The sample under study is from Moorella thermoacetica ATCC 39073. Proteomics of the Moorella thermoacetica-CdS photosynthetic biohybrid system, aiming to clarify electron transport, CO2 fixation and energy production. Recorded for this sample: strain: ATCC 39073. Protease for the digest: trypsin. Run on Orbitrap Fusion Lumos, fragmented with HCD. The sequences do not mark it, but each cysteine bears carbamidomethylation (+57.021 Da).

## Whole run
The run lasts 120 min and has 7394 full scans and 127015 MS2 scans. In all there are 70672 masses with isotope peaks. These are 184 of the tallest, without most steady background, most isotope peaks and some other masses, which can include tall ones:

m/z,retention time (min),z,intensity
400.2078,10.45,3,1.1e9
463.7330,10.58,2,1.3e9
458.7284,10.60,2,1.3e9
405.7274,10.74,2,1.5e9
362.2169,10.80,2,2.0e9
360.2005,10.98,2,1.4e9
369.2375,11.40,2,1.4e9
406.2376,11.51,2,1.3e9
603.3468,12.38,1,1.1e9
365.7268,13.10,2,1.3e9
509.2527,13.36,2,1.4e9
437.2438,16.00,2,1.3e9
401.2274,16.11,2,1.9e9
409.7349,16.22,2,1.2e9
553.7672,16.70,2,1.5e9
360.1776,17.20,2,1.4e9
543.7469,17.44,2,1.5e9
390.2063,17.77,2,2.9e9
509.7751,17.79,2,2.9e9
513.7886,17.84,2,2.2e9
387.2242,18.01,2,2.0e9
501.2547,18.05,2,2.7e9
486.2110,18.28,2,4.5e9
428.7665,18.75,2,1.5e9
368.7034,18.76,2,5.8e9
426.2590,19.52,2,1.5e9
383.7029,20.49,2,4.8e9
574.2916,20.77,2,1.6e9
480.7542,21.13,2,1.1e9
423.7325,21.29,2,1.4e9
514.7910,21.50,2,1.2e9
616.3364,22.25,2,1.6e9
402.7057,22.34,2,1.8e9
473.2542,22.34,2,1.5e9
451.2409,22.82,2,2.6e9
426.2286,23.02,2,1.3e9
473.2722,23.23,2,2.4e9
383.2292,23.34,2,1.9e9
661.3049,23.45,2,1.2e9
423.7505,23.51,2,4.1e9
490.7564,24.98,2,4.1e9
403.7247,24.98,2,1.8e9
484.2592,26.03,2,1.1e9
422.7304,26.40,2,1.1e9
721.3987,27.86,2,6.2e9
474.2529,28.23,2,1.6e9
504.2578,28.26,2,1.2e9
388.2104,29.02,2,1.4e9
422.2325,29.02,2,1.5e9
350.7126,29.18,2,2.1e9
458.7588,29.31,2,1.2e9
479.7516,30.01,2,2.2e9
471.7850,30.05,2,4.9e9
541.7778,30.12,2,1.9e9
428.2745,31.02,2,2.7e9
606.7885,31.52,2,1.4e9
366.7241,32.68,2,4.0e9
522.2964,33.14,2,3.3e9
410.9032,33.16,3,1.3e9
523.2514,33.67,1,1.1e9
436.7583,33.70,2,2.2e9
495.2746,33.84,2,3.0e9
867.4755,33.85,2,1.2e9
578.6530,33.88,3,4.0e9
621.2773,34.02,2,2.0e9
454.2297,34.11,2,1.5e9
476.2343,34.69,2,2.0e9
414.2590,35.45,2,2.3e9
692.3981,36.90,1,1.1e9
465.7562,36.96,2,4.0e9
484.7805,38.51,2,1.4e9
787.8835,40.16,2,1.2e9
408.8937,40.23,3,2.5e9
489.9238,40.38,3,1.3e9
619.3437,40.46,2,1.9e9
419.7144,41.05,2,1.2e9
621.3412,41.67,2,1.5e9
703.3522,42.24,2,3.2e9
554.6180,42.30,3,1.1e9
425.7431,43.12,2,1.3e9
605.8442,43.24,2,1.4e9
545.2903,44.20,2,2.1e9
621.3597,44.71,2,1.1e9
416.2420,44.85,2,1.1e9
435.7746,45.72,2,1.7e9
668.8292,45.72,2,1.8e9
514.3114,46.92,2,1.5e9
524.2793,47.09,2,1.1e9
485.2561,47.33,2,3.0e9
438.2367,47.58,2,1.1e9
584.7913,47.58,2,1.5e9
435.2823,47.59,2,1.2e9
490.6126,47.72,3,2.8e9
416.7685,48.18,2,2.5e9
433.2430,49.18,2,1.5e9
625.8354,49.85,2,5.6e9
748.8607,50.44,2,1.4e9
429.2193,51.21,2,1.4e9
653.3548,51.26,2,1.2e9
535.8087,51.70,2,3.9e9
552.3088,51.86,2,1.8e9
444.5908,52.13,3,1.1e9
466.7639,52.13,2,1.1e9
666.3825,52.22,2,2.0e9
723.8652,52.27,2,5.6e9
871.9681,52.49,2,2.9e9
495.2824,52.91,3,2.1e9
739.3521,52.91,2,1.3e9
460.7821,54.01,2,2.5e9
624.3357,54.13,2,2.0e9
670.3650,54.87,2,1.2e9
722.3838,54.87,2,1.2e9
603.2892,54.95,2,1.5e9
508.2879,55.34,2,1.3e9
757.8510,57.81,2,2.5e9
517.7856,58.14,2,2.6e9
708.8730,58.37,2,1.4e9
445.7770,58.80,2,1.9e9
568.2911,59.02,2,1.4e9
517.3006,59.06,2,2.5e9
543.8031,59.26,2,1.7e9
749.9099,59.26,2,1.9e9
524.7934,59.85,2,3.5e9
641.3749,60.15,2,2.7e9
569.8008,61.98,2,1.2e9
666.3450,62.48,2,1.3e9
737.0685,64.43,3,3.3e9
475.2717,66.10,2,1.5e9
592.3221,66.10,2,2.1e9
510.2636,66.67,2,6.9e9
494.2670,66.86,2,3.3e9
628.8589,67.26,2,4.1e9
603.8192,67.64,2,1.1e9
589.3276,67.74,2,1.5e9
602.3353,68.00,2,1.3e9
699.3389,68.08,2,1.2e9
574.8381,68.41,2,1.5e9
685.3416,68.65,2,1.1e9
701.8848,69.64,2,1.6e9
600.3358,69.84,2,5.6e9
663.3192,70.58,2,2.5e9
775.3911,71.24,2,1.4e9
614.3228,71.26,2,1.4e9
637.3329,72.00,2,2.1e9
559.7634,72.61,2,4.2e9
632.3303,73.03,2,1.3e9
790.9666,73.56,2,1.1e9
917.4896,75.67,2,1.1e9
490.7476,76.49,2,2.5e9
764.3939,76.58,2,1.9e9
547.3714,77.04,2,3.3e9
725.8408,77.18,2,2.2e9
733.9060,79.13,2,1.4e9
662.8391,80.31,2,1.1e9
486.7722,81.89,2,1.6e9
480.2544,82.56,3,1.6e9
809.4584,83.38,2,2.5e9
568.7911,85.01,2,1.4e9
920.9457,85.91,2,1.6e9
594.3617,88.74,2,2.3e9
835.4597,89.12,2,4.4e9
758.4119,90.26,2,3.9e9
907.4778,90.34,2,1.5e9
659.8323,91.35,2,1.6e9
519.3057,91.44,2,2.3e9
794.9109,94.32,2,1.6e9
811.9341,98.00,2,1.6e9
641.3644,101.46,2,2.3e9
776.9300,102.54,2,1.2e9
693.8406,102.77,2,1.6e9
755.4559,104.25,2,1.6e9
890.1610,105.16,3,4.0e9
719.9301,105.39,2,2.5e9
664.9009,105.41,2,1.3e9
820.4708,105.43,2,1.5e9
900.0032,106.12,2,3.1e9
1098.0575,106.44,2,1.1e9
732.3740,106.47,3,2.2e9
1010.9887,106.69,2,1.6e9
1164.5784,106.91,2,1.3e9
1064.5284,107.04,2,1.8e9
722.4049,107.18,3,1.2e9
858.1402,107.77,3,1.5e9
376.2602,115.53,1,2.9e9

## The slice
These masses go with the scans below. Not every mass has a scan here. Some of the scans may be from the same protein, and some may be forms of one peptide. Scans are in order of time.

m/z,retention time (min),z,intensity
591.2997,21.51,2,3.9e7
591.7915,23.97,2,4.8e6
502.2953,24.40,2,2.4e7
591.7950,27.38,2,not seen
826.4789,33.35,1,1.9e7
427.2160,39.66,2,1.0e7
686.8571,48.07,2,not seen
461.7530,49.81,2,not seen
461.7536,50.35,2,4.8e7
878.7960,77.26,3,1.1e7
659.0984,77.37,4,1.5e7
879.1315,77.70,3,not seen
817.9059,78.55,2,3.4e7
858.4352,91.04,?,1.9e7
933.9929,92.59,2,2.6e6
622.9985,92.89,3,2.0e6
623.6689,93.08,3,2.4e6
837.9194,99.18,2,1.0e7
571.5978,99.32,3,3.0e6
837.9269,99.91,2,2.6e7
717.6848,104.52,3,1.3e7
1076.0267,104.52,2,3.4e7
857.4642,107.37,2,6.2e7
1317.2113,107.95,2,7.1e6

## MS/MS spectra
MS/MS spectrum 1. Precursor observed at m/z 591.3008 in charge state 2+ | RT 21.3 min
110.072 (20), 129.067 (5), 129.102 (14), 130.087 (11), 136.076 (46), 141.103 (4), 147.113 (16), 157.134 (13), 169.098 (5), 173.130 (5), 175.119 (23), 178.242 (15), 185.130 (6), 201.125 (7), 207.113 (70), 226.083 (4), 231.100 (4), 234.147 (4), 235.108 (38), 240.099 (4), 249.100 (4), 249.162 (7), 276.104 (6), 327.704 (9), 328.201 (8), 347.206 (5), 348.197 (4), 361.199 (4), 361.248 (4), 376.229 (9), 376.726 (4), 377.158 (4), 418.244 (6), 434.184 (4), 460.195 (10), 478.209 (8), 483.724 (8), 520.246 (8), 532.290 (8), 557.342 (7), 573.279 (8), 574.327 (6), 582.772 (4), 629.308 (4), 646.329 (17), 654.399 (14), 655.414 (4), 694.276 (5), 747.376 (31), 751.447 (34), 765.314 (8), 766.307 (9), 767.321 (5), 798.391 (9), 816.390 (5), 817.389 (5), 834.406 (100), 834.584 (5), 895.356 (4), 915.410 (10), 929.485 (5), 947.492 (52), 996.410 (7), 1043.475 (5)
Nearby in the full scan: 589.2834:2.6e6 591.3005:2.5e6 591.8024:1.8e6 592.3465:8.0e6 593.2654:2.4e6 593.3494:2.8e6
Hits:
  AYLSTNNATAR: confident
Labelled peaks:
136.076: imm(Y)
173.130: internal LS-CO
175.119: y(1)
201.125: internal LS
207.113: a(2)
235.108: b(2)
347.206: y(3)
348.197: b(3)
418.244: y(4)
532.290: y(5)
629.308: y(6)-NH3
646.329: y(6)
747.376: y(7)
816.390: y(8)-H2O
817.389: b(8)-H2O
834.406: y(8)
929.485: y(9)-H2O
947.492: y(9)

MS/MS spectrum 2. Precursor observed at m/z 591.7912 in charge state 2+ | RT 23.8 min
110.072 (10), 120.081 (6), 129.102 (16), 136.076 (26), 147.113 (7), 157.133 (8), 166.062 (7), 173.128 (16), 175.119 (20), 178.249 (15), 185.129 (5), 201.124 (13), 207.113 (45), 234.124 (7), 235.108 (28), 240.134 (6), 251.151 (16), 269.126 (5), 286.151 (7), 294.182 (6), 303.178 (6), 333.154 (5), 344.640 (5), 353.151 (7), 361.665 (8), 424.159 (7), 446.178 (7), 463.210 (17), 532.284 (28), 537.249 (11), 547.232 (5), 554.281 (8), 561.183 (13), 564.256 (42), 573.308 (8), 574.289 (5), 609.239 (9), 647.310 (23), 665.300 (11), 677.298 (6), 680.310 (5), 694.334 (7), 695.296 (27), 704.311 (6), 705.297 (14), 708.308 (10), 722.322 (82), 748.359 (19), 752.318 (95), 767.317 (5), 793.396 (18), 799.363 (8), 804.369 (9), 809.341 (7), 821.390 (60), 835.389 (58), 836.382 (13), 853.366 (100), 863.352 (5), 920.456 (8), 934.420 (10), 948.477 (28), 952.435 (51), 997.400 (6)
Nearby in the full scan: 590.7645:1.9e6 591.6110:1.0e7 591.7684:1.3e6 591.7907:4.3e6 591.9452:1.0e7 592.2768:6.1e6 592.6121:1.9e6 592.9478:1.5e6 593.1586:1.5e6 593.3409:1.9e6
Against scan 1, the neutral mass is about 0.98 Da heavier. Recurring here: that scan's b(2), y(1) and y(5). Shifted by that mass: that scan's y(6) to 647.310, y(7) to 748.359, y(8) to 835.389, y(9) to 948.477.
Hits:
  AYLSTN(+0.98)NATAR: confident
Labelled peaks:
136.076: imm(Y)
175.119: y(1)
207.113: a(2)
235.108: b(2)
532.284: y(5)
647.310: y(6)
748.359: y(7)
835.389: y(8)
836.382: b(8)
948.477: y(9)

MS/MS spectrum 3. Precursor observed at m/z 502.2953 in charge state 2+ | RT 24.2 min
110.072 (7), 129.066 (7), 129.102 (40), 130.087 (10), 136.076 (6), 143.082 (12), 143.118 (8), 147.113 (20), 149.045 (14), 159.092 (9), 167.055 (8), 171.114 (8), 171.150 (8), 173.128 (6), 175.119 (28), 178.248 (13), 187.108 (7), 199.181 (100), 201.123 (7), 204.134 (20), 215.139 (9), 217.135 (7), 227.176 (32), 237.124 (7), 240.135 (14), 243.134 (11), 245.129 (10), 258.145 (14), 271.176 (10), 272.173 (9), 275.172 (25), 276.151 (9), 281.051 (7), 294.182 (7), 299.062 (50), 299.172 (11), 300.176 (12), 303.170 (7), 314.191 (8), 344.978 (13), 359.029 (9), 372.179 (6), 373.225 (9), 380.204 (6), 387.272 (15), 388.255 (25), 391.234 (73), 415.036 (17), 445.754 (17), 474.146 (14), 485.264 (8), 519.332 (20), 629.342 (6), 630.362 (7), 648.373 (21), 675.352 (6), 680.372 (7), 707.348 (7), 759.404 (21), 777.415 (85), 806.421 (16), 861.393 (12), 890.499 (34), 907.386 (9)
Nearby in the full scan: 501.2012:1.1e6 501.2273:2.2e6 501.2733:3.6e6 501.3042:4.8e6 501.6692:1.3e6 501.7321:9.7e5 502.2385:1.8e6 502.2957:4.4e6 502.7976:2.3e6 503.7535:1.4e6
Hits:
  LLEEKPFK: confident
Labelled peaks:
129.102: y(1)-H2O
130.087: y(1)-NH3
147.113: y(1)
199.181: a(2)
215.139: internal LE-CO
217.135: internal PF-CO
227.176: b(2)
240.135: internal EK-H2O
243.134: internal LE
245.129: internal PF
258.145: internal EK
294.182: y(2)
372.179: internal LEE
373.225: y(3)-H2O
380.204: y(6)-H2O 2+
391.234: y(3)
445.754: y(7) 2+
485.264: b(4)
519.332: y(4)
630.362: y(5)-H2O
648.373: y(5)
759.404: y(6)-H2O
777.415: y(6)
890.499: y(7)

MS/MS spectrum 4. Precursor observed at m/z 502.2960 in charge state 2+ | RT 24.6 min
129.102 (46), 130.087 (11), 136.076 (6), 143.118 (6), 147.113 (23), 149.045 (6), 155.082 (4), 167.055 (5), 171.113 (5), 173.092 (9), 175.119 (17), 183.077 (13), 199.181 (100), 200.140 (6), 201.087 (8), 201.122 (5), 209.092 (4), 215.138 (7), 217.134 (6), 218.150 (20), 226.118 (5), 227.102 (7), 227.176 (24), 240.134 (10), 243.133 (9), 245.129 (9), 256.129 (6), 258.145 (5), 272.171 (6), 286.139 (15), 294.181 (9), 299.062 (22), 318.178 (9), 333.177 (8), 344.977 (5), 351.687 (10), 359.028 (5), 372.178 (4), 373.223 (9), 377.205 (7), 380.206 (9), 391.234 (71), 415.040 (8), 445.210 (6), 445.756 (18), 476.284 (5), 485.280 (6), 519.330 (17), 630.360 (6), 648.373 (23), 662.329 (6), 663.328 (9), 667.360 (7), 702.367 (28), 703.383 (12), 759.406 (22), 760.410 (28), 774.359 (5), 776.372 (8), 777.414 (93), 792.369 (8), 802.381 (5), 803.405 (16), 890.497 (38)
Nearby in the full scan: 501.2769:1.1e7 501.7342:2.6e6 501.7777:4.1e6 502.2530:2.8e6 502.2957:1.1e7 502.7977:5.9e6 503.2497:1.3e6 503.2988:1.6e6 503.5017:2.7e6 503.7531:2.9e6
Same precursor as scan 3 and at about the same time. The peaks in common include that scan's y(1), y(2), y(3), y(4), y(5), y(6), y(7) and y(7) 2+.
Hits:
  LLEEKPFK: confident
Labelled peaks:
129.102: y(1)-H2O
130.087: y(1)-NH3
147.113: y(1)
199.181: a(2)
215.138: internal LE-CO
217.134: internal PF-CO
227.176: b(2)
240.134: internal EK-H2O
243.133: internal LE
245.129: internal PF
258.145: internal EK
294.181: y(2)
372.178: internal LEE
373.223: y(3)-H2O
380.206: y(6)-H2O 2+
391.234: y(3)
445.756: y(7) 2+
519.330: y(4)
630.360: y(5)-H2O
648.373: y(5)
759.406: y(6)-H2O
777.414: y(6)
890.497: y(7)

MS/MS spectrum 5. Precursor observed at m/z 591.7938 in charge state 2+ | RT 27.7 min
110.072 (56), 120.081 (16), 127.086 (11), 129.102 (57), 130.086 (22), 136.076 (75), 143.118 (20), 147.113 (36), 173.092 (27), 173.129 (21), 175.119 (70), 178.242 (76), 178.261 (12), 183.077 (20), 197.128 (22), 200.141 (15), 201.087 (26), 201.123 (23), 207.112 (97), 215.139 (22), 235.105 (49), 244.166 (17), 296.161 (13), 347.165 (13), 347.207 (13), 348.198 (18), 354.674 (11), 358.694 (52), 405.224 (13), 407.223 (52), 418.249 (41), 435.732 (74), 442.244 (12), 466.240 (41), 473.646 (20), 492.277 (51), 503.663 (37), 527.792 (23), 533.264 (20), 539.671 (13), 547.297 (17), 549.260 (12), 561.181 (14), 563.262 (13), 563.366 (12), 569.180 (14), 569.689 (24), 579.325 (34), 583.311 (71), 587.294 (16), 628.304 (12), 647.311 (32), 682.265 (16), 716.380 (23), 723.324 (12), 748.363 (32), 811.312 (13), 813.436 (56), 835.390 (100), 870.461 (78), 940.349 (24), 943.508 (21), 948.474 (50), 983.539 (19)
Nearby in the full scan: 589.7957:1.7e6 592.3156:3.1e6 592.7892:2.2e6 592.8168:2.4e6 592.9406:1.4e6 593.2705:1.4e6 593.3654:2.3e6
The same precursor as scan 2, but 4 min later. A modification may sit on another residue here, which would move the fragments between the two sites. Recurring here: scan 2's b(2), y(1), y(6), y(7), y(8) and y(9).
Hits:
  AYLSTNN(+0.98)ATAR: probable
Labelled peaks:
136.076: imm(Y)
175.119: y(1)
207.112: a(2)
235.105: b(2)
347.207: y(3)
348.198: b(3)
418.249: y(4)
533.264: y(5)
647.311: y(6)
748.363: y(7)
835.390: y(8)
948.474: y(9)

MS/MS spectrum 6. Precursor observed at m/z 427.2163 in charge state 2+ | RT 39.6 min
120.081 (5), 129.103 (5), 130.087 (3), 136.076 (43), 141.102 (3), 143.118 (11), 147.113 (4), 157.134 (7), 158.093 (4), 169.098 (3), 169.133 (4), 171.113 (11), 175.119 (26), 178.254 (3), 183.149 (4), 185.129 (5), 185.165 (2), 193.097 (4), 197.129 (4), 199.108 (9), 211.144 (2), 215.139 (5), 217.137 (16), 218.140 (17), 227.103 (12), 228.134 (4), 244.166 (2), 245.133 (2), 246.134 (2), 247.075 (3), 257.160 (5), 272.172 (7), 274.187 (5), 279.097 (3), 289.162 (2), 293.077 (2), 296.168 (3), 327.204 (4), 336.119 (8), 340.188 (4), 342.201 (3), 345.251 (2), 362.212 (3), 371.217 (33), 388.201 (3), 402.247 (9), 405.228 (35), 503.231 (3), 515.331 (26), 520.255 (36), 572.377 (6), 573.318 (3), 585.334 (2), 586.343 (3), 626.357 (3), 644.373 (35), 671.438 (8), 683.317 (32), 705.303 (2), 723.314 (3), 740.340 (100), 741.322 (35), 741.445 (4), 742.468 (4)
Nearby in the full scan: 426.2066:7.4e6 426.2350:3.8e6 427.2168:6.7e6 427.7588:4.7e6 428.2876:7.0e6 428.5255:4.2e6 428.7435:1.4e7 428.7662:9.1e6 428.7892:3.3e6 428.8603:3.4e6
Hits:
  LGYDMVR: confident
Labelled peaks:
136.076: imm(Y)
143.118: a(2)
158.093: y(1)-NH3
171.113: b(2)
175.119: y(1)
247.075: internal DM
257.160: y(2)-NH3
274.187: y(2)
279.097: internal YD
336.119: internal GYD
388.201: y(3)-NH3
405.228: y(3)
503.231: y(4)-NH3
520.255: y(4)
683.317: y(5)
723.314: y(6)-NH3
740.340: y(6)

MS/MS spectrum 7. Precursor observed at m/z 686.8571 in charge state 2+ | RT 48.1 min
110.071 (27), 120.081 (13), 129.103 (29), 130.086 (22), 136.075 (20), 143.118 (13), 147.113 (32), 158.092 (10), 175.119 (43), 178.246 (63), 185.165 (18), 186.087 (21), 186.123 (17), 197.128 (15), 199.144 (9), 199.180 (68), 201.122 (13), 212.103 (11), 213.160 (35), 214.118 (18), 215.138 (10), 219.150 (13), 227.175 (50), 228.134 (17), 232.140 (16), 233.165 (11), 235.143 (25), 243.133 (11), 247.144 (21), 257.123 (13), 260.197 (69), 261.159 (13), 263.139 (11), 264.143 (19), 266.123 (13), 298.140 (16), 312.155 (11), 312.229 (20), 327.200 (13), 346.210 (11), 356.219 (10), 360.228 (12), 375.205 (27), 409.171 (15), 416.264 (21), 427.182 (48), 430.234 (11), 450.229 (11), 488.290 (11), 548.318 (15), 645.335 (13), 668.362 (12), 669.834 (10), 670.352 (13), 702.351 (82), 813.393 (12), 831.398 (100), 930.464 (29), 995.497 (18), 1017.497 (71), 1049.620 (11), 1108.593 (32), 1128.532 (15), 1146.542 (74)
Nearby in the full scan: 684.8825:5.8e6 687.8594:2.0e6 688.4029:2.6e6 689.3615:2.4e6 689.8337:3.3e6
Hits:
  LLESVEGGENLGR: confident
Labelled peaks:
158.092: y(1)-NH3
175.119: y(1)
199.180: a(2)
227.175: b(2)
232.140: y(2)
356.219: b(3)
645.335: y(6)
702.351: y(7)
813.393: y(8)-H2O
831.398: y(8)
930.464: y(9)
1017.497: y(10)
1128.532: y(11)-H2O
1146.542: y(11)

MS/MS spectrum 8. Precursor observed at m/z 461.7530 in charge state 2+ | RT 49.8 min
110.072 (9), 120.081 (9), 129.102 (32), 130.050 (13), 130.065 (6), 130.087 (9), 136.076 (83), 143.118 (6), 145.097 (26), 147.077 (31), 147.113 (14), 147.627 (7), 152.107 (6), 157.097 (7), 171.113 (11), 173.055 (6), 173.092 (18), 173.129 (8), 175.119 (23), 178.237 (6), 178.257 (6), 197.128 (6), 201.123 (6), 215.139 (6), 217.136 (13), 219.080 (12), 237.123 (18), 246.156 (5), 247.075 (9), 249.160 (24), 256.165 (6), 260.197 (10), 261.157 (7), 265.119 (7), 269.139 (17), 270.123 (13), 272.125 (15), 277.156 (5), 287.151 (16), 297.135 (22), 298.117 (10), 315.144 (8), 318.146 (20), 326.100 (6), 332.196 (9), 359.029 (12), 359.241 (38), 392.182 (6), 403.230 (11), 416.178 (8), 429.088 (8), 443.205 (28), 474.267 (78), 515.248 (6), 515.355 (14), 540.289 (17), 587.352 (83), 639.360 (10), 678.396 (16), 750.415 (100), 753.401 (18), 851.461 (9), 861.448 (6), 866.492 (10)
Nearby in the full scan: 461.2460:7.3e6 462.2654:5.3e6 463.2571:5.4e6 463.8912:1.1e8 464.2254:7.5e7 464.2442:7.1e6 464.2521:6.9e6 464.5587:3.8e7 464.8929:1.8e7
Hits:
  ATYLDLAR: confident
Labelled peaks:
136.076: imm(Y)
145.097: a(2)
173.092: b(2)
175.119: y(1)
237.123: internal TY-CO
246.156: y(2)
249.160: internal YL-CO
265.119: internal TY
277.156: internal YL
318.146: b(3)-H2O
359.241: y(3)
392.182: internal YLD
474.267: y(4)
587.352: y(5)
750.415: y(6)
851.461: y(7)
Probable co-eluting peptide: LGVDMLNVHAAGGK [z=3] - y(1) 147.113, b(2) 171.113, y(3) 261.157, y(4) 332.196, y(5) 403.230, y(6) 540.289, y(7) 639.360, y(8) 753.401

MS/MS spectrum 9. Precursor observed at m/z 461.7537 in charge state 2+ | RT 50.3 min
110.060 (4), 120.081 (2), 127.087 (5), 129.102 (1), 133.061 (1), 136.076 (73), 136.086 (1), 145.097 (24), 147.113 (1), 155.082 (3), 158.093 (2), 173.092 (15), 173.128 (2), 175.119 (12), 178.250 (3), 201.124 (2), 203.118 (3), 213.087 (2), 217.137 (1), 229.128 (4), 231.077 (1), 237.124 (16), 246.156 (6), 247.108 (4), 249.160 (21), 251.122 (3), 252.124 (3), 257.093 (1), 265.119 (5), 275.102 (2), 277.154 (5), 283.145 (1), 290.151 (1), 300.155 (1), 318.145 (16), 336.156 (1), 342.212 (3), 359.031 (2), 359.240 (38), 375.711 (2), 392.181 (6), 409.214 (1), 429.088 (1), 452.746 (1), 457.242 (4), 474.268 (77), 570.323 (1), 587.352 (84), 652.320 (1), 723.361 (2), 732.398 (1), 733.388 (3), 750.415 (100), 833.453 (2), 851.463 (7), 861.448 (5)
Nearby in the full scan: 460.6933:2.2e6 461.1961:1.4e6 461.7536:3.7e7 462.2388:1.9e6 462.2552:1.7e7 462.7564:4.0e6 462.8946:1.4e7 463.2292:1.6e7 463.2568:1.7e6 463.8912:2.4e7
The same precursor as scan 8 and at about the same time. Shared peaks include that scan's b(2), y(1), y(2), y(3), y(4), y(5), y(6) and y(7).
Hits:
  ATYLDLAR: confident
Labelled peaks:
136.076: imm(Y)
145.097: a(2)
155.082: b(2)-H2O
158.093: y(1)-NH3
173.092: b(2)
175.119: y(1)
229.128: y(2)-NH3
237.124: internal TY-CO
246.156: y(2)
247.108: internal TY-H2O
249.160: internal YL-CO
265.119: internal TY
277.154: internal YL
300.155: internal DLA
318.145: b(3)-H2O
336.156: b(3)
342.212: y(3)-NH3
359.240: y(3)
375.711: y(6) 2+
392.181: internal YLD
452.746: prec-H2O 2+
457.242: y(4)-NH3
474.268: y(4)
570.323: y(5)-NH3
587.352: y(5)
732.398: y(6)-H2O
733.388: y(6)-NH3
750.415: y(6)
833.453: y(7)-H2O
851.463: y(7)

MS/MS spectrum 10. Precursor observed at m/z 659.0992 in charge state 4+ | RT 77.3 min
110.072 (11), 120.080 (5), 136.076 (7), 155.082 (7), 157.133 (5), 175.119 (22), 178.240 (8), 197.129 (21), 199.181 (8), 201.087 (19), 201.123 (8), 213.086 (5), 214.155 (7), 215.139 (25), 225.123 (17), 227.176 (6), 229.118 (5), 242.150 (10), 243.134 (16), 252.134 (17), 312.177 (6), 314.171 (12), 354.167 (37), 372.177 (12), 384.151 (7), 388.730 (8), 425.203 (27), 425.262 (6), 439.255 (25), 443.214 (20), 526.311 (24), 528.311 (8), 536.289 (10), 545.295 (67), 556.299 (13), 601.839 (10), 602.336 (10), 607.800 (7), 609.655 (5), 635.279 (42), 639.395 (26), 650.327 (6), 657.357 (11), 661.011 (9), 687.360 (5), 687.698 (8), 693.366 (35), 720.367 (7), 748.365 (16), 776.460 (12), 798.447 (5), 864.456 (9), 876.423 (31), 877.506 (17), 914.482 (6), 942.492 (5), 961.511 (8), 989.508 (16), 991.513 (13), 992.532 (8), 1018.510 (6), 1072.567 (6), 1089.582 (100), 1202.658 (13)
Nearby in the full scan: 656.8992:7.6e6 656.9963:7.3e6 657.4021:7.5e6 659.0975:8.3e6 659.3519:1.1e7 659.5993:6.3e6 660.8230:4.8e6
Hits:
  ELEALPPGPGNDLQIPDTHLTLHR: confident
Labelled peaks:
110.072: imm(H)
155.082: internal PG
175.119: y(1)
201.087: internal EA
201.123: internal DL-CO
213.086: internal PD
214.155: internal LQ-CO
215.139: a(2)
225.123: b(2)-H2O
229.118: internal DL
242.150: internal LQ
243.134: b(2)
252.134: internal PPG
312.177: y(2)
314.171: internal LEA
354.167: b(3)-H2O
372.177: b(3)
384.151: internal PGND
388.730: y(6) 2+
425.203: b(4)-H2O
425.262: y(3)
439.255: y(7) 2+
443.214: b(4)
526.311: y(4)
536.289: y(9)-H2O 2+
545.295: y(9) 2+
556.299: b(5)
601.839: y(10) 2+
602.336: y(10) 2+ isotope
609.655: y(16) 3+
639.395: y(5)
657.357: y(11)-NH3 2+
661.011: y(18) 3+
693.366: y(19) 3+
776.460: y(6)
877.506: y(7)
942.492: y(17) 2+
961.511: b(10)
992.532: y(8)
1089.582: y(9)
1202.658: y(10)

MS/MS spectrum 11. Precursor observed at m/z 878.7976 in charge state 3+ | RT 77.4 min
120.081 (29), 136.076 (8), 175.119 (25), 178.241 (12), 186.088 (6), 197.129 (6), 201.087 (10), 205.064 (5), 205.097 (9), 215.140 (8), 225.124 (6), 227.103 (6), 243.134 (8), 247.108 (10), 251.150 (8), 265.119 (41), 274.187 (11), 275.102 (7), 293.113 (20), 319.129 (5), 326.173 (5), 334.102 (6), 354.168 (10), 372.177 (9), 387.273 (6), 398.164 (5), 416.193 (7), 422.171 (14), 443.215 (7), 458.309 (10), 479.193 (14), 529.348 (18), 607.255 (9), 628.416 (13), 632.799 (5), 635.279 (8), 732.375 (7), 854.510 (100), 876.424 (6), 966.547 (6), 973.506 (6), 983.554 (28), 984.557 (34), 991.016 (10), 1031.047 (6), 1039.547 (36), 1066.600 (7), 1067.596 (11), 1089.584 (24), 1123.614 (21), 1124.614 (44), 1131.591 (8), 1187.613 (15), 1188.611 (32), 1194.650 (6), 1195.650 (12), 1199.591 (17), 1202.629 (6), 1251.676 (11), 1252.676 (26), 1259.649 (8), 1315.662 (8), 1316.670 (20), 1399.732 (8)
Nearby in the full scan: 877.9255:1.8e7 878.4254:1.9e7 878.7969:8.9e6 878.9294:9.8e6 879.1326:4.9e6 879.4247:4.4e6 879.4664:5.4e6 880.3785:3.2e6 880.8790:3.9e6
Hits:
  ELEALPPGPGNDLQIPDTHLTLHR isolated at M+1: probable
Labelled peaks:
175.119: y(1)
215.140: a(2)
225.124: b(2)-H2O
243.134: b(2)
326.173: internal IPD
354.168: b(3)-H2O
372.177: b(3)
443.215: b(4)
991.016: y(18) 2+
1039.547: y(19) 2+
1089.584: y(9)
1187.613: y(22)-NH3 2+
1252.676: y(23) 2+

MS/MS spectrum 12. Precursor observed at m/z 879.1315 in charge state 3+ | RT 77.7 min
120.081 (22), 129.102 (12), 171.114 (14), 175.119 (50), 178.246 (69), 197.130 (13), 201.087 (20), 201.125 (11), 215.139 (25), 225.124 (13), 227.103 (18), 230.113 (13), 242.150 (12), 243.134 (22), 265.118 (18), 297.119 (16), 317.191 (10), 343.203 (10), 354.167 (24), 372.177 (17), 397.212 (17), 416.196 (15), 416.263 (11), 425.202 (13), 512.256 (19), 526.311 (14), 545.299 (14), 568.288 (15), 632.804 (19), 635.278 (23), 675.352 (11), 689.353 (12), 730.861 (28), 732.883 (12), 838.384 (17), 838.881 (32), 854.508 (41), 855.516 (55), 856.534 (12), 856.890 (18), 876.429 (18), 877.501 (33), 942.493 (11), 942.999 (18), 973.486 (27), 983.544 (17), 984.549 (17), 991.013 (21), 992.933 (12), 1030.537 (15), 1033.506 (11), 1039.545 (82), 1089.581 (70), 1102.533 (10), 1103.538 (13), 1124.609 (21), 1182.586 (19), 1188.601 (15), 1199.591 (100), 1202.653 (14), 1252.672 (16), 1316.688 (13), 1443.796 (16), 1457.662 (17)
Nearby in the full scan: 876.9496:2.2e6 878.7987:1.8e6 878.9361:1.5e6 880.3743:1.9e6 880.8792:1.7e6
Hits:
  ELEALPPGPGNDLQIPDTHLTLHR isolated at M+2: confident
Labelled peaks:
175.119: y(1)
215.139: a(2)
225.124: b(2)-H2O
243.134: b(2)
354.167: b(3)-H2O
372.177: b(3)
425.202: b(4)-H2O
526.311: y(4)
545.299: y(9) 2+
877.501: y(7)
942.493: y(17) 2+
942.999: y(17) 2+ isotope
991.013: y(18) 2+
1030.537: y(19)-H2O 2+
1039.545: y(19) 2+
1089.581: y(9)
1252.672: y(23) 2+

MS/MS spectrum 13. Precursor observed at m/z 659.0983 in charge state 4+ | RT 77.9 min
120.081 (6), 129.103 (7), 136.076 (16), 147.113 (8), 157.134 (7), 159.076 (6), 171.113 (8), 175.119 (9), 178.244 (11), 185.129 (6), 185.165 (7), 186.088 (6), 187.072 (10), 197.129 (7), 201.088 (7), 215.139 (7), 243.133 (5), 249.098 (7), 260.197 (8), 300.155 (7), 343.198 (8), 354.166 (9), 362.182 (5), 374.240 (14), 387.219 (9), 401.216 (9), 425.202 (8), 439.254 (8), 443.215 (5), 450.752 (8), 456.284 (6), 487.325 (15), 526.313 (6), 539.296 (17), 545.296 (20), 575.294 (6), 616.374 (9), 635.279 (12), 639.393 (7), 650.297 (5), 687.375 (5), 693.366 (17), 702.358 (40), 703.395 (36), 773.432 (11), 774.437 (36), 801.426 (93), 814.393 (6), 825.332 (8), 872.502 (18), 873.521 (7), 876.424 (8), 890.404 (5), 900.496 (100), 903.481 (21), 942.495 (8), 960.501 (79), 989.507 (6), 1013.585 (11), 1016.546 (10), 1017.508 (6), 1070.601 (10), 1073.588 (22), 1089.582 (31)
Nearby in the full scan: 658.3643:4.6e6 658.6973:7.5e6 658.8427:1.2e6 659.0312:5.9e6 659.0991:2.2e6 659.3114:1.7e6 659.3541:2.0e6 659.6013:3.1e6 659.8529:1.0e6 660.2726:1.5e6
Same precursor as scan 10. Recurring here: that scan's y(1), y(4), y(5), y(7) 2+, y(9), y(9) 2+, y(17) 2+ and y(19) 3+.
Hits:
  ELEALPPGPGNDLQIPDTHLTLHR: probable
Labelled peaks:
175.119: y(1)
215.139: a(2)
243.133: b(2)
354.166: b(3)-H2O
425.202: b(4)-H2O
439.254: y(7) 2+
443.215: b(4)
526.313: y(4)
545.296: y(9) 2+
639.393: y(5)
693.366: y(19) 3+
942.495: y(17) 2+
1089.582: y(9)
Probable co-eluting peptide: AVRPDYVVLGEASELNLK [z=3] - y(1) 147.113, b(2) 171.113, y(2) 260.197, y(3) 374.240, y(4) 487.325, b(5) 539.296, b(6) 702.358, y(6) 703.395, y(7) 774.437, b(7) 801.426, b(8) 900.496, y(8) 903.481, y(9) 960.501, b(9) 1013.585, b(10) 1070.601, y(10) 1073.588

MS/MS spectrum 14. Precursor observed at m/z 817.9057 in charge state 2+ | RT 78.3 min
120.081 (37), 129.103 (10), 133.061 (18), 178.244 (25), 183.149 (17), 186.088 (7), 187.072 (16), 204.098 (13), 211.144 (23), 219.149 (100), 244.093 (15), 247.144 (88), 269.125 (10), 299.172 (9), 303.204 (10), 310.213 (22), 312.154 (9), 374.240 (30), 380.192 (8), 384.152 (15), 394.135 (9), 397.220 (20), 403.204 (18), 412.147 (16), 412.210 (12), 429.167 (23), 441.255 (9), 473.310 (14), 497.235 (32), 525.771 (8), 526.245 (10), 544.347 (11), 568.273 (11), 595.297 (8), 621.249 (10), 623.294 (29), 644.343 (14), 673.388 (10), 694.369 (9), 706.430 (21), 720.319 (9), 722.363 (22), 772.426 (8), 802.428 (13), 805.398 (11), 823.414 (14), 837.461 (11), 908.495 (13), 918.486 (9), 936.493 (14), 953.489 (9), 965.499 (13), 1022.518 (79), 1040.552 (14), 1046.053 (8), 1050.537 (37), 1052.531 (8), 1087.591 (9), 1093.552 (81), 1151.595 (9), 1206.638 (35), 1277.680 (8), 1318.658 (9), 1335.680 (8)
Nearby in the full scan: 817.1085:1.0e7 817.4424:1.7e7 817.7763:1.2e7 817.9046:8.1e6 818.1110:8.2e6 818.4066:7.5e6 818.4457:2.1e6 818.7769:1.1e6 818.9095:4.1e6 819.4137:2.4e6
Hits:
  GGENALAGYEEAVAGVK: confident
Labelled peaks:
129.103: y(1)-H2O
244.093: b(3)
299.172: internal NAL
303.204: y(3)
374.240: y(4)
412.147: b(5)-NH3
473.310: y(5)
544.347: y(6)
673.388: y(7)
802.428: y(8)
965.499: y(9)
1022.518: y(10)
1093.552: y(11)
1206.638: y(12)
1277.680: y(13)

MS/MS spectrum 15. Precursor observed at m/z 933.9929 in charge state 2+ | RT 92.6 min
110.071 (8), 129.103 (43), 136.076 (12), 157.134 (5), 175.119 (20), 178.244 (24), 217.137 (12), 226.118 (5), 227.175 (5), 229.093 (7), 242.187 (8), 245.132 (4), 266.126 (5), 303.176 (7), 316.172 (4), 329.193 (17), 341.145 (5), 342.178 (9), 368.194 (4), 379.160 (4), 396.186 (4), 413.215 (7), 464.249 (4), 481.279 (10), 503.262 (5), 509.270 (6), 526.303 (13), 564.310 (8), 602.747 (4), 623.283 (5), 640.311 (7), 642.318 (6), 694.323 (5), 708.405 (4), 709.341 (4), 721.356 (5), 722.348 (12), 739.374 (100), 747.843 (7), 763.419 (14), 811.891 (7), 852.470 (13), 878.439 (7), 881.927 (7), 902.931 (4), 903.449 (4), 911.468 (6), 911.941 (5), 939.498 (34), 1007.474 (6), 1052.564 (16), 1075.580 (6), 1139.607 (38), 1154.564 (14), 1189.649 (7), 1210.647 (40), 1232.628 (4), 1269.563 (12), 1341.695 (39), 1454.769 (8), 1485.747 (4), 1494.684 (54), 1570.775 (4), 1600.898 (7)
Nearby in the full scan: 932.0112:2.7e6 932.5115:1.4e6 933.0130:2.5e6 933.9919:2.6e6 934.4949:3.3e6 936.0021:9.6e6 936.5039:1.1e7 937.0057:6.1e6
Hits:
  ALNNLMASLSLPPSEGPR: confident
Labelled peaks:
157.134: a(2)
175.119: y(1)
217.137: internal LM-CO
229.093: internal NN
245.132: internal LM
329.193: y(3)
342.178: internal LNN
396.186: b(4)-NH3
413.215: b(4)
509.270: b(5)-NH3
526.303: b(5)
640.311: b(6)-NH3
642.318: y(6)
721.356: y(7)-H2O
722.348: y(7)-NH3
739.374: y(7)
852.470: y(8)
911.468: b(9)-NH3
939.498: y(9)
1052.564: y(10)
1139.607: y(11)
1210.647: y(12)
1341.695: y(13)
1454.769: y(14)

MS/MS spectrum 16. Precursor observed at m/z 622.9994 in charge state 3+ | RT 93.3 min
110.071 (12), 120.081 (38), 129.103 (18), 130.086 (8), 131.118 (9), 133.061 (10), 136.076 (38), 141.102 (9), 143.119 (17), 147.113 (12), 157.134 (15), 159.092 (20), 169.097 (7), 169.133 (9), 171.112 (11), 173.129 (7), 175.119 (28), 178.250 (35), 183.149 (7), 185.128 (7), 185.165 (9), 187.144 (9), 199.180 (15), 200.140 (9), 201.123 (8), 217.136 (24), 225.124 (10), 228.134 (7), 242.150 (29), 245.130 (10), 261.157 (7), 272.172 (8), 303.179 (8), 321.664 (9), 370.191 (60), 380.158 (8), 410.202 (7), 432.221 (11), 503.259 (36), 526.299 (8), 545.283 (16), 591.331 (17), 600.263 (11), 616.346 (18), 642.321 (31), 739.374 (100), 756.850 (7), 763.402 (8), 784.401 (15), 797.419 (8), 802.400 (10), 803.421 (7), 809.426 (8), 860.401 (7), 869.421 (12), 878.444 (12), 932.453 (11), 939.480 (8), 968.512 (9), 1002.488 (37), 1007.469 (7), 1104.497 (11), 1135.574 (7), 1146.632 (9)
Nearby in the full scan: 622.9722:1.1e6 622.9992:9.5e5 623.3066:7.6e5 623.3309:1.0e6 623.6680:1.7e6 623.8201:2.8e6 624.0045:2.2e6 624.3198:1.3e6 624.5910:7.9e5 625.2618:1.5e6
Same neutral mass as scan 15, in a different charge state. The peaks in common include scan 15's b(5), y(1), y(6) and y(7).
Hits:
  ALNNLMASLSLPPSEGPR: probable
Labelled peaks:
157.134: a(2)
175.119: y(1)
185.128: b(2)
272.172: y(2)
321.664: y(6) 2+
370.191: y(7) 2+
526.299: b(5)
642.321: y(6)
739.374: y(7)
Probable co-eluting peptide: MLKPQDFEDFIAEQR [z=3] - y(2) 303.179, y(3) 432.221, y(4) 503.259, y(5) 616.346, b(9) 1104.497

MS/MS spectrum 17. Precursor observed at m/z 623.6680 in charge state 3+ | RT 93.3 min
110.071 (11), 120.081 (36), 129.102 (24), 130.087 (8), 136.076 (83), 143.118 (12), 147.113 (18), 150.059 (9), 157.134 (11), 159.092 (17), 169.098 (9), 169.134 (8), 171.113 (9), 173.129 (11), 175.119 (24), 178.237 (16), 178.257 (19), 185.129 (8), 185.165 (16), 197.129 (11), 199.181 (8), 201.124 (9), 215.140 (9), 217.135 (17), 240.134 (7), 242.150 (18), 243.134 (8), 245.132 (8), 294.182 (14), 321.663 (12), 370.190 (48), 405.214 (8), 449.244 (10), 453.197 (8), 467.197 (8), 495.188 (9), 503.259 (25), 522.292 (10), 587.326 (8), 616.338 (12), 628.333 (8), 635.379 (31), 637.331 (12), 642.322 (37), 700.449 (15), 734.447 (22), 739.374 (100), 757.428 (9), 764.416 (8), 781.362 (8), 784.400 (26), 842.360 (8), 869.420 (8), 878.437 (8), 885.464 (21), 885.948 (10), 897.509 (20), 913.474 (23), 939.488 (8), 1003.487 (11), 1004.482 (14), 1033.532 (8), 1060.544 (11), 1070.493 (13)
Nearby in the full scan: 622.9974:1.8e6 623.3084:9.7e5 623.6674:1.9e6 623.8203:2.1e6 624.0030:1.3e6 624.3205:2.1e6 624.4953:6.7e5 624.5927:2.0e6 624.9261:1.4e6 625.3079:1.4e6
Hits:
  ALNNLMASLSLPPSEGPR isolated at M+2: likely
Labelled peaks:
157.134: a(2)
175.119: y(1)
185.129: b(2)
321.663: y(6) 2+
370.190: y(7) 2+
642.322: y(6)
739.374: y(7)
939.488: y(9)

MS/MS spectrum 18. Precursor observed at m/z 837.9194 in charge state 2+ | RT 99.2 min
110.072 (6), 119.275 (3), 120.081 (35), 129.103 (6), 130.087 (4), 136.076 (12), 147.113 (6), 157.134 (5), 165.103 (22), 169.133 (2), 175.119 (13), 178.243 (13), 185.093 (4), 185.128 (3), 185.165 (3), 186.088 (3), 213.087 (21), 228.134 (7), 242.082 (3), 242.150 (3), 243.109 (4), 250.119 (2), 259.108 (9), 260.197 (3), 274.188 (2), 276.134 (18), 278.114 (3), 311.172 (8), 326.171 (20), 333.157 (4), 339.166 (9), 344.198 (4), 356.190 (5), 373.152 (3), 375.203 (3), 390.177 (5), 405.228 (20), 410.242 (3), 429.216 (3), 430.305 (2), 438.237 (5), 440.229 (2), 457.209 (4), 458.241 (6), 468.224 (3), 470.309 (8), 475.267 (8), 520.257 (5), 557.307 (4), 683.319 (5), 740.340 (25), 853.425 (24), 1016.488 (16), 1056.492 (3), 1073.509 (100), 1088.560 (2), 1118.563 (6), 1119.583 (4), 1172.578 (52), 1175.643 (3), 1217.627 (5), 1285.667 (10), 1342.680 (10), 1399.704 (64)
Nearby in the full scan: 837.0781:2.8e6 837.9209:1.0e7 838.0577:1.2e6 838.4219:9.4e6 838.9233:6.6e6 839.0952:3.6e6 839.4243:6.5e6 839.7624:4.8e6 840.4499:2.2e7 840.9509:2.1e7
Compared with scan 6, the neutral mass is about 821.41 Da heavier. The peaks in common include scan 6's y(1), y(2), y(3), y(4), y(5) and y(6).
Hits:
  FQGGLVGYLGYDMVR: confident
Labelled peaks:
120.081: imm(F)
136.076: imm(Y)
175.119: y(1)
186.088: internal QG
228.134: internal GGL
243.109: internal QGG
259.108: b(2)-NH3
274.188: y(2)
276.134: b(2)
333.157: b(3)
356.190: internal QGGL
373.152: b(4)-NH3
390.177: b(4)
405.228: y(3)
520.257: y(4)
683.319: y(5)
740.340: y(6)
853.425: y(7)
1016.488: y(8)
1056.492: y(9)-NH3
1073.509: y(9)
1172.578: y(10)
1285.667: y(11)
1342.680: y(12)
1399.704: y(13)

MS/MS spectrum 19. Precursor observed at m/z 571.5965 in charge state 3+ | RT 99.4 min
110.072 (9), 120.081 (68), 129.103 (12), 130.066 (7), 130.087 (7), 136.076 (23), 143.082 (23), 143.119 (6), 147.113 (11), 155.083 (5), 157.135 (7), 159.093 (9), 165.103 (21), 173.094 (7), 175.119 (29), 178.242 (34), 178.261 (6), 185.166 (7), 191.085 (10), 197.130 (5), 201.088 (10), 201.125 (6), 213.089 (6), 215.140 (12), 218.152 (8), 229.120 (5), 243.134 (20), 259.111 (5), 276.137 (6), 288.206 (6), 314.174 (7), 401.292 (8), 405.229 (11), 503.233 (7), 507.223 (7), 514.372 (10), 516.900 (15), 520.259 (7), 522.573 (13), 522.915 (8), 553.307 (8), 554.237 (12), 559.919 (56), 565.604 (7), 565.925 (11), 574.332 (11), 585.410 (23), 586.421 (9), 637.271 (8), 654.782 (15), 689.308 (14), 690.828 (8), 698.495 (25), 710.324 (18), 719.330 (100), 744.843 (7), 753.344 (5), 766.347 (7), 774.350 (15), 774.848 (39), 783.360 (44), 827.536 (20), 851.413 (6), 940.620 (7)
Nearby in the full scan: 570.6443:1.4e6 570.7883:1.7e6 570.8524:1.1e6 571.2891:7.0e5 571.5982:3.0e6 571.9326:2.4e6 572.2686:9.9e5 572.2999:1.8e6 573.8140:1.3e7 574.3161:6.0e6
Hits: none found

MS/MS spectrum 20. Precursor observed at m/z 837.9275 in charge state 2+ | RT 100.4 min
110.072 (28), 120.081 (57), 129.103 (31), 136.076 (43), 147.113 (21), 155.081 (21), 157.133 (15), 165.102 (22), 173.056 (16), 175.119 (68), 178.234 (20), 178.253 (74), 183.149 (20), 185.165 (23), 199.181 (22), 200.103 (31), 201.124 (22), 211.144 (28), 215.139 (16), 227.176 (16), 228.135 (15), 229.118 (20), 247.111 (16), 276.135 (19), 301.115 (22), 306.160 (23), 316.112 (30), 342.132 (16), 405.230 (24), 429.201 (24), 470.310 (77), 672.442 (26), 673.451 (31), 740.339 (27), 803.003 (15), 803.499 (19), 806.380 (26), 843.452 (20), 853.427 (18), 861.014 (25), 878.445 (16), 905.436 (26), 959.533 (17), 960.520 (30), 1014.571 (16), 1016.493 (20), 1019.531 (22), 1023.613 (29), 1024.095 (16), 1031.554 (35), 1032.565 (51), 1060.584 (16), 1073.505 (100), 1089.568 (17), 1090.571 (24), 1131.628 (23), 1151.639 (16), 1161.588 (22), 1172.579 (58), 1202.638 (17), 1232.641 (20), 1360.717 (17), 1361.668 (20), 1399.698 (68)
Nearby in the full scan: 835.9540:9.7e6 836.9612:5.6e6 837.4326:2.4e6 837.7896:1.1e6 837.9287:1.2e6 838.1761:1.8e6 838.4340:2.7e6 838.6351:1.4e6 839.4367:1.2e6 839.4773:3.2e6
The same precursor as scan 18. Recurring here: scan 18's y(1), y(3), y(6), y(7), y(8), y(9), y(10) and y(13).
Hits:
  FQGGLVGYLGYDMVR: probable
Labelled peaks:
120.081: imm(F)
136.076: imm(Y)
175.119: y(1)
228.135: internal GGL
276.135: b(2)
405.230: y(3)
740.339: y(6)
853.427: y(7)
1016.493: y(8)
1073.505: y(9)
1172.579: y(10)
1399.698: y(13)

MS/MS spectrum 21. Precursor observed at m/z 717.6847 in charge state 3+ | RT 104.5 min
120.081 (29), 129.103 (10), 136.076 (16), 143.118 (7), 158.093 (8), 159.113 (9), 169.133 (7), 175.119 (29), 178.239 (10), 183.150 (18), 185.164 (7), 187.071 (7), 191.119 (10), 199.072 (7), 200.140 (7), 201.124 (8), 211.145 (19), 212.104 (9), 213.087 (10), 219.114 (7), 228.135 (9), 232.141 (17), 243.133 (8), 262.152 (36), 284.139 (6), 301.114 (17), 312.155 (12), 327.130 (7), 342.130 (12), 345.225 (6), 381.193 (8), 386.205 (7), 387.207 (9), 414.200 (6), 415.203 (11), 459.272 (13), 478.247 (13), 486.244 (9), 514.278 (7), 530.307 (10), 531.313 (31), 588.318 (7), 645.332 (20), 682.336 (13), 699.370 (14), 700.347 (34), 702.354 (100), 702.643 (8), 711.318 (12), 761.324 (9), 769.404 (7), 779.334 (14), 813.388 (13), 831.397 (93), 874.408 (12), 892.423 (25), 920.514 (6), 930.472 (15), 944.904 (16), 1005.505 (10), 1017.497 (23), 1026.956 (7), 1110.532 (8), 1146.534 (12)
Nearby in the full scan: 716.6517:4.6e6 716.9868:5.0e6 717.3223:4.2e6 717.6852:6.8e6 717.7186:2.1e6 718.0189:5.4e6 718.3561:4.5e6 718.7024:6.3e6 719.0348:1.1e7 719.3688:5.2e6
Relative to scan 7, the neutral mass is about 778.33 Da heavier. Recurring here: that scan's y(1), y(2), y(6), y(7), y(8), y(9), y(10) and y(11). Moved by the same mass: scan 7's b(2) to 1005.505 (b(10) here).
Hits:
  FAGGPDSFLLESVEGGENLGR: confident
Labelled peaks:
120.081: imm(F)
158.093: y(1)-NH3
175.119: y(1)
187.071: internal EG
191.119: a(2)
200.140: internal NL-CO
212.104: internal GGP
213.087: internal PD
219.114: b(2)
228.135: internal NL
232.141: y(2)
243.133: internal LE
301.114: internal GEN
327.130: internal GGPD
345.225: y(3)
414.200: internal GENL
459.272: y(4)
645.332: y(6)
702.354: y(7)
761.324: b(8)-H2O
779.334: b(8)
813.388: y(8)-H2O
831.397: y(8)
874.408: b(9)-H2O
892.423: b(9)
930.472: y(9)
1005.505: b(10)
1017.497: y(10)
1146.534: y(11)

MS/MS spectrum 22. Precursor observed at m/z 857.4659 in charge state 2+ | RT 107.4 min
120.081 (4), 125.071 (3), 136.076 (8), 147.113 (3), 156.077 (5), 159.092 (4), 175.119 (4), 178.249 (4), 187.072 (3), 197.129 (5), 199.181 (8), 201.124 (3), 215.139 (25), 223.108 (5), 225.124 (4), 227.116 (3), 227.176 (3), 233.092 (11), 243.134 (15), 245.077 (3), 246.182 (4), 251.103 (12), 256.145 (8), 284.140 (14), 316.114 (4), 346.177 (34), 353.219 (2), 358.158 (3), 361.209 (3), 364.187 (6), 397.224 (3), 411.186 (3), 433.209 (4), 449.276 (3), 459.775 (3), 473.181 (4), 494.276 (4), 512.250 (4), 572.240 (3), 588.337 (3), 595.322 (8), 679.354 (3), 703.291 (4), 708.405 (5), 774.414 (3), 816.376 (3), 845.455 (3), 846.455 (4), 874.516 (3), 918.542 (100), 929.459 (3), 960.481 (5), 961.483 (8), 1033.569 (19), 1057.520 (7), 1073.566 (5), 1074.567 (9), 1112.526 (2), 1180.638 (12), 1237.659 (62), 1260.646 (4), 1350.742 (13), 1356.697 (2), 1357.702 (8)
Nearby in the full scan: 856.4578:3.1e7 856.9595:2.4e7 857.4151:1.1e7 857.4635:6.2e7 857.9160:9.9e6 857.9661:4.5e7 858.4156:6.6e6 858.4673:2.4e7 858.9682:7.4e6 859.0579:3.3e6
Hits:
  YSLIGFDPLLTFTAR: confident
Labelled peaks:
120.081: imm(F)
136.076: imm(Y)
175.119: y(1)
197.129: internal LT-H2O
199.181: internal LI-CO
201.124: internal SL
215.139: internal LT
223.108: a(2)
227.176: internal LI
233.092: b(2)-H2O
251.103: b(2)
346.177: b(3)-H2O
364.187: b(3)
433.209: internal IGFD
459.775: y(8) 2+
494.276: y(4)
595.322: y(5)
708.405: y(6)
918.542: y(8)
1033.569: y(9)
1180.638: y(10)
1237.659: y(11)
1350.742: y(12)
Probable co-eluting peptide: ELLPWIDAWNIDVK [z=2] - y(1) 147.113, b(2) 243.134, y(2) 246.182, y(3) 361.209, y(5) 588.337, y(6) 774.414, y(7) 845.455, y(8) 960.481, y(9) 1073.566, y(11) 1356.697

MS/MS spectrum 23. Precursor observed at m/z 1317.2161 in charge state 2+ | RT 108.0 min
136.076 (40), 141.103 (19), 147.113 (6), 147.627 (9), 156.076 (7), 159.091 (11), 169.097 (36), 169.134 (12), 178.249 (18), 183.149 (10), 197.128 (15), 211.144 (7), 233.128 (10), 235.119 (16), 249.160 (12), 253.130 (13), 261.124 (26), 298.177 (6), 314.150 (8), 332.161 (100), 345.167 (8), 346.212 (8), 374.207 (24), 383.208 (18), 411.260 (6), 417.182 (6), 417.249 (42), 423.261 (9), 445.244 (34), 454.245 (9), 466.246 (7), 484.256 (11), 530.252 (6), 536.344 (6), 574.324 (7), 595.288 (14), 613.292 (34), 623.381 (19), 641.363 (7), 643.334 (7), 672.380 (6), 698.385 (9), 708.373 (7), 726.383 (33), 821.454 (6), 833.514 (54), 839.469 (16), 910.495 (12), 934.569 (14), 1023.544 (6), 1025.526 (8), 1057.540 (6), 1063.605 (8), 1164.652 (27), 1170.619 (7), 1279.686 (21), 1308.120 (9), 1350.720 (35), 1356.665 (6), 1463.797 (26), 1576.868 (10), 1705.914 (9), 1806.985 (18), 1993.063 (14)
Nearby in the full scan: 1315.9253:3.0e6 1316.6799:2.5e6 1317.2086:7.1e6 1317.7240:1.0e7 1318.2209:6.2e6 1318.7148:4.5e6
Hits:
  APYIPVWTEILADTETPISLYLK: confident
Labelled peaks:
136.076: imm(Y)
141.103: a(2)
147.113: y(1)
159.091: imm(W)
169.097: b(2)
169.134: internal PV-CO
183.149: internal IP-CO
197.128: internal PV
211.144: internal IP
233.128: internal PY-CO
261.124: internal PY
298.177: internal PIS
314.150: b(3)-H2O
332.161: b(3)
374.207: internal PYI
383.208: internal PVW
411.260: internal PISL
417.249: a(4)
423.261: y(3)
445.244: b(4)
484.256: internal PVWT
536.344: y(4)
574.324: internal PISLY
623.381: y(5)
641.363: b(6)
726.383: internal PVWTEI
833.514: y(7)
910.495: b(8)-H2O
934.569: y(8)
1057.540: b(9)
1063.605: y(9)
1164.652: y(10)
1170.619: b(10)
1279.686: y(11)
1350.720: y(12)
1463.797: y(13)
1576.868: y(14)
1705.914: y(15)
1806.985: y(16)
1993.063: y(17)

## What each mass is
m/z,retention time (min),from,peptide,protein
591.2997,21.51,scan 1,AYLSTNNATAR,trpE
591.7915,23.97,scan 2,AYLSTN(+0.98)NATAR,trpE
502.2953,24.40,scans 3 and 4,LLEEKPFK,trpE
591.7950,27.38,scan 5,AYLSTNN(+0.98)ATAR,trpE
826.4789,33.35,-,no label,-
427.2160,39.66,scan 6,LGYDMVR,trpE
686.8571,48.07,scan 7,LLESVEGGENLGR,trpE
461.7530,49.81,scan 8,ATYLDLAR,trpE
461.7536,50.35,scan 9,ATYLDLAR,trpE
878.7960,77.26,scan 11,ELEALPPGPGNDLQIPDTHLTLHR isolated at M+1,trpE
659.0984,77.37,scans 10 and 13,ELEALPPGPGNDLQIPDTHLTLHR,trpE
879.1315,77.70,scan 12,ELEALPPGPGNDLQIPDTHLTLHR isolated at M+2,trpE
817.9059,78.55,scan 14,GGENALAGYEEAVAGVK,trpE
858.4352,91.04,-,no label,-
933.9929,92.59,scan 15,ALNNLMASLSLPPSEGPR,trpE
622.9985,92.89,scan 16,ALNNLMASLSLPPSEGPR,trpE
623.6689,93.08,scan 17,ALNNLMASLSLPPSEGPR isolated at M+2 (uncertain),"trpE, if the peptide is right"
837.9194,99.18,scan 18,FQGGLVGYLGYDMVR,trpE
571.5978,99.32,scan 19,no label,-
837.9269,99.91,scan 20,FQGGLVGYLGYDMVR,trpE
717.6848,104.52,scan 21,FAGGPDSFLLESVEGGENLGR,trpE
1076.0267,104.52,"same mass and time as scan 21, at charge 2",FAGGPDSFLLESVEGGENLGR,trpE
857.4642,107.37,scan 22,YSLIGFDPLLTFTAR,trpE
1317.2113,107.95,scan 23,APYIPVWTEILADTETPISLYLK,trpE

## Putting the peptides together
- Scans 1, 2, 3, 4, 5, 6, 7, 8, 9, 10, 11, 12, 13, 14, 15, 16, 18, 20, 21, 22 and 23: 12 peptides of Anthranilate synthase component 1 (trpE, Q2RIT4). These scans cover residues 7-14, 16-74, 78-153 and 173-189 of its 499 residues. Scan 17 may belong here too.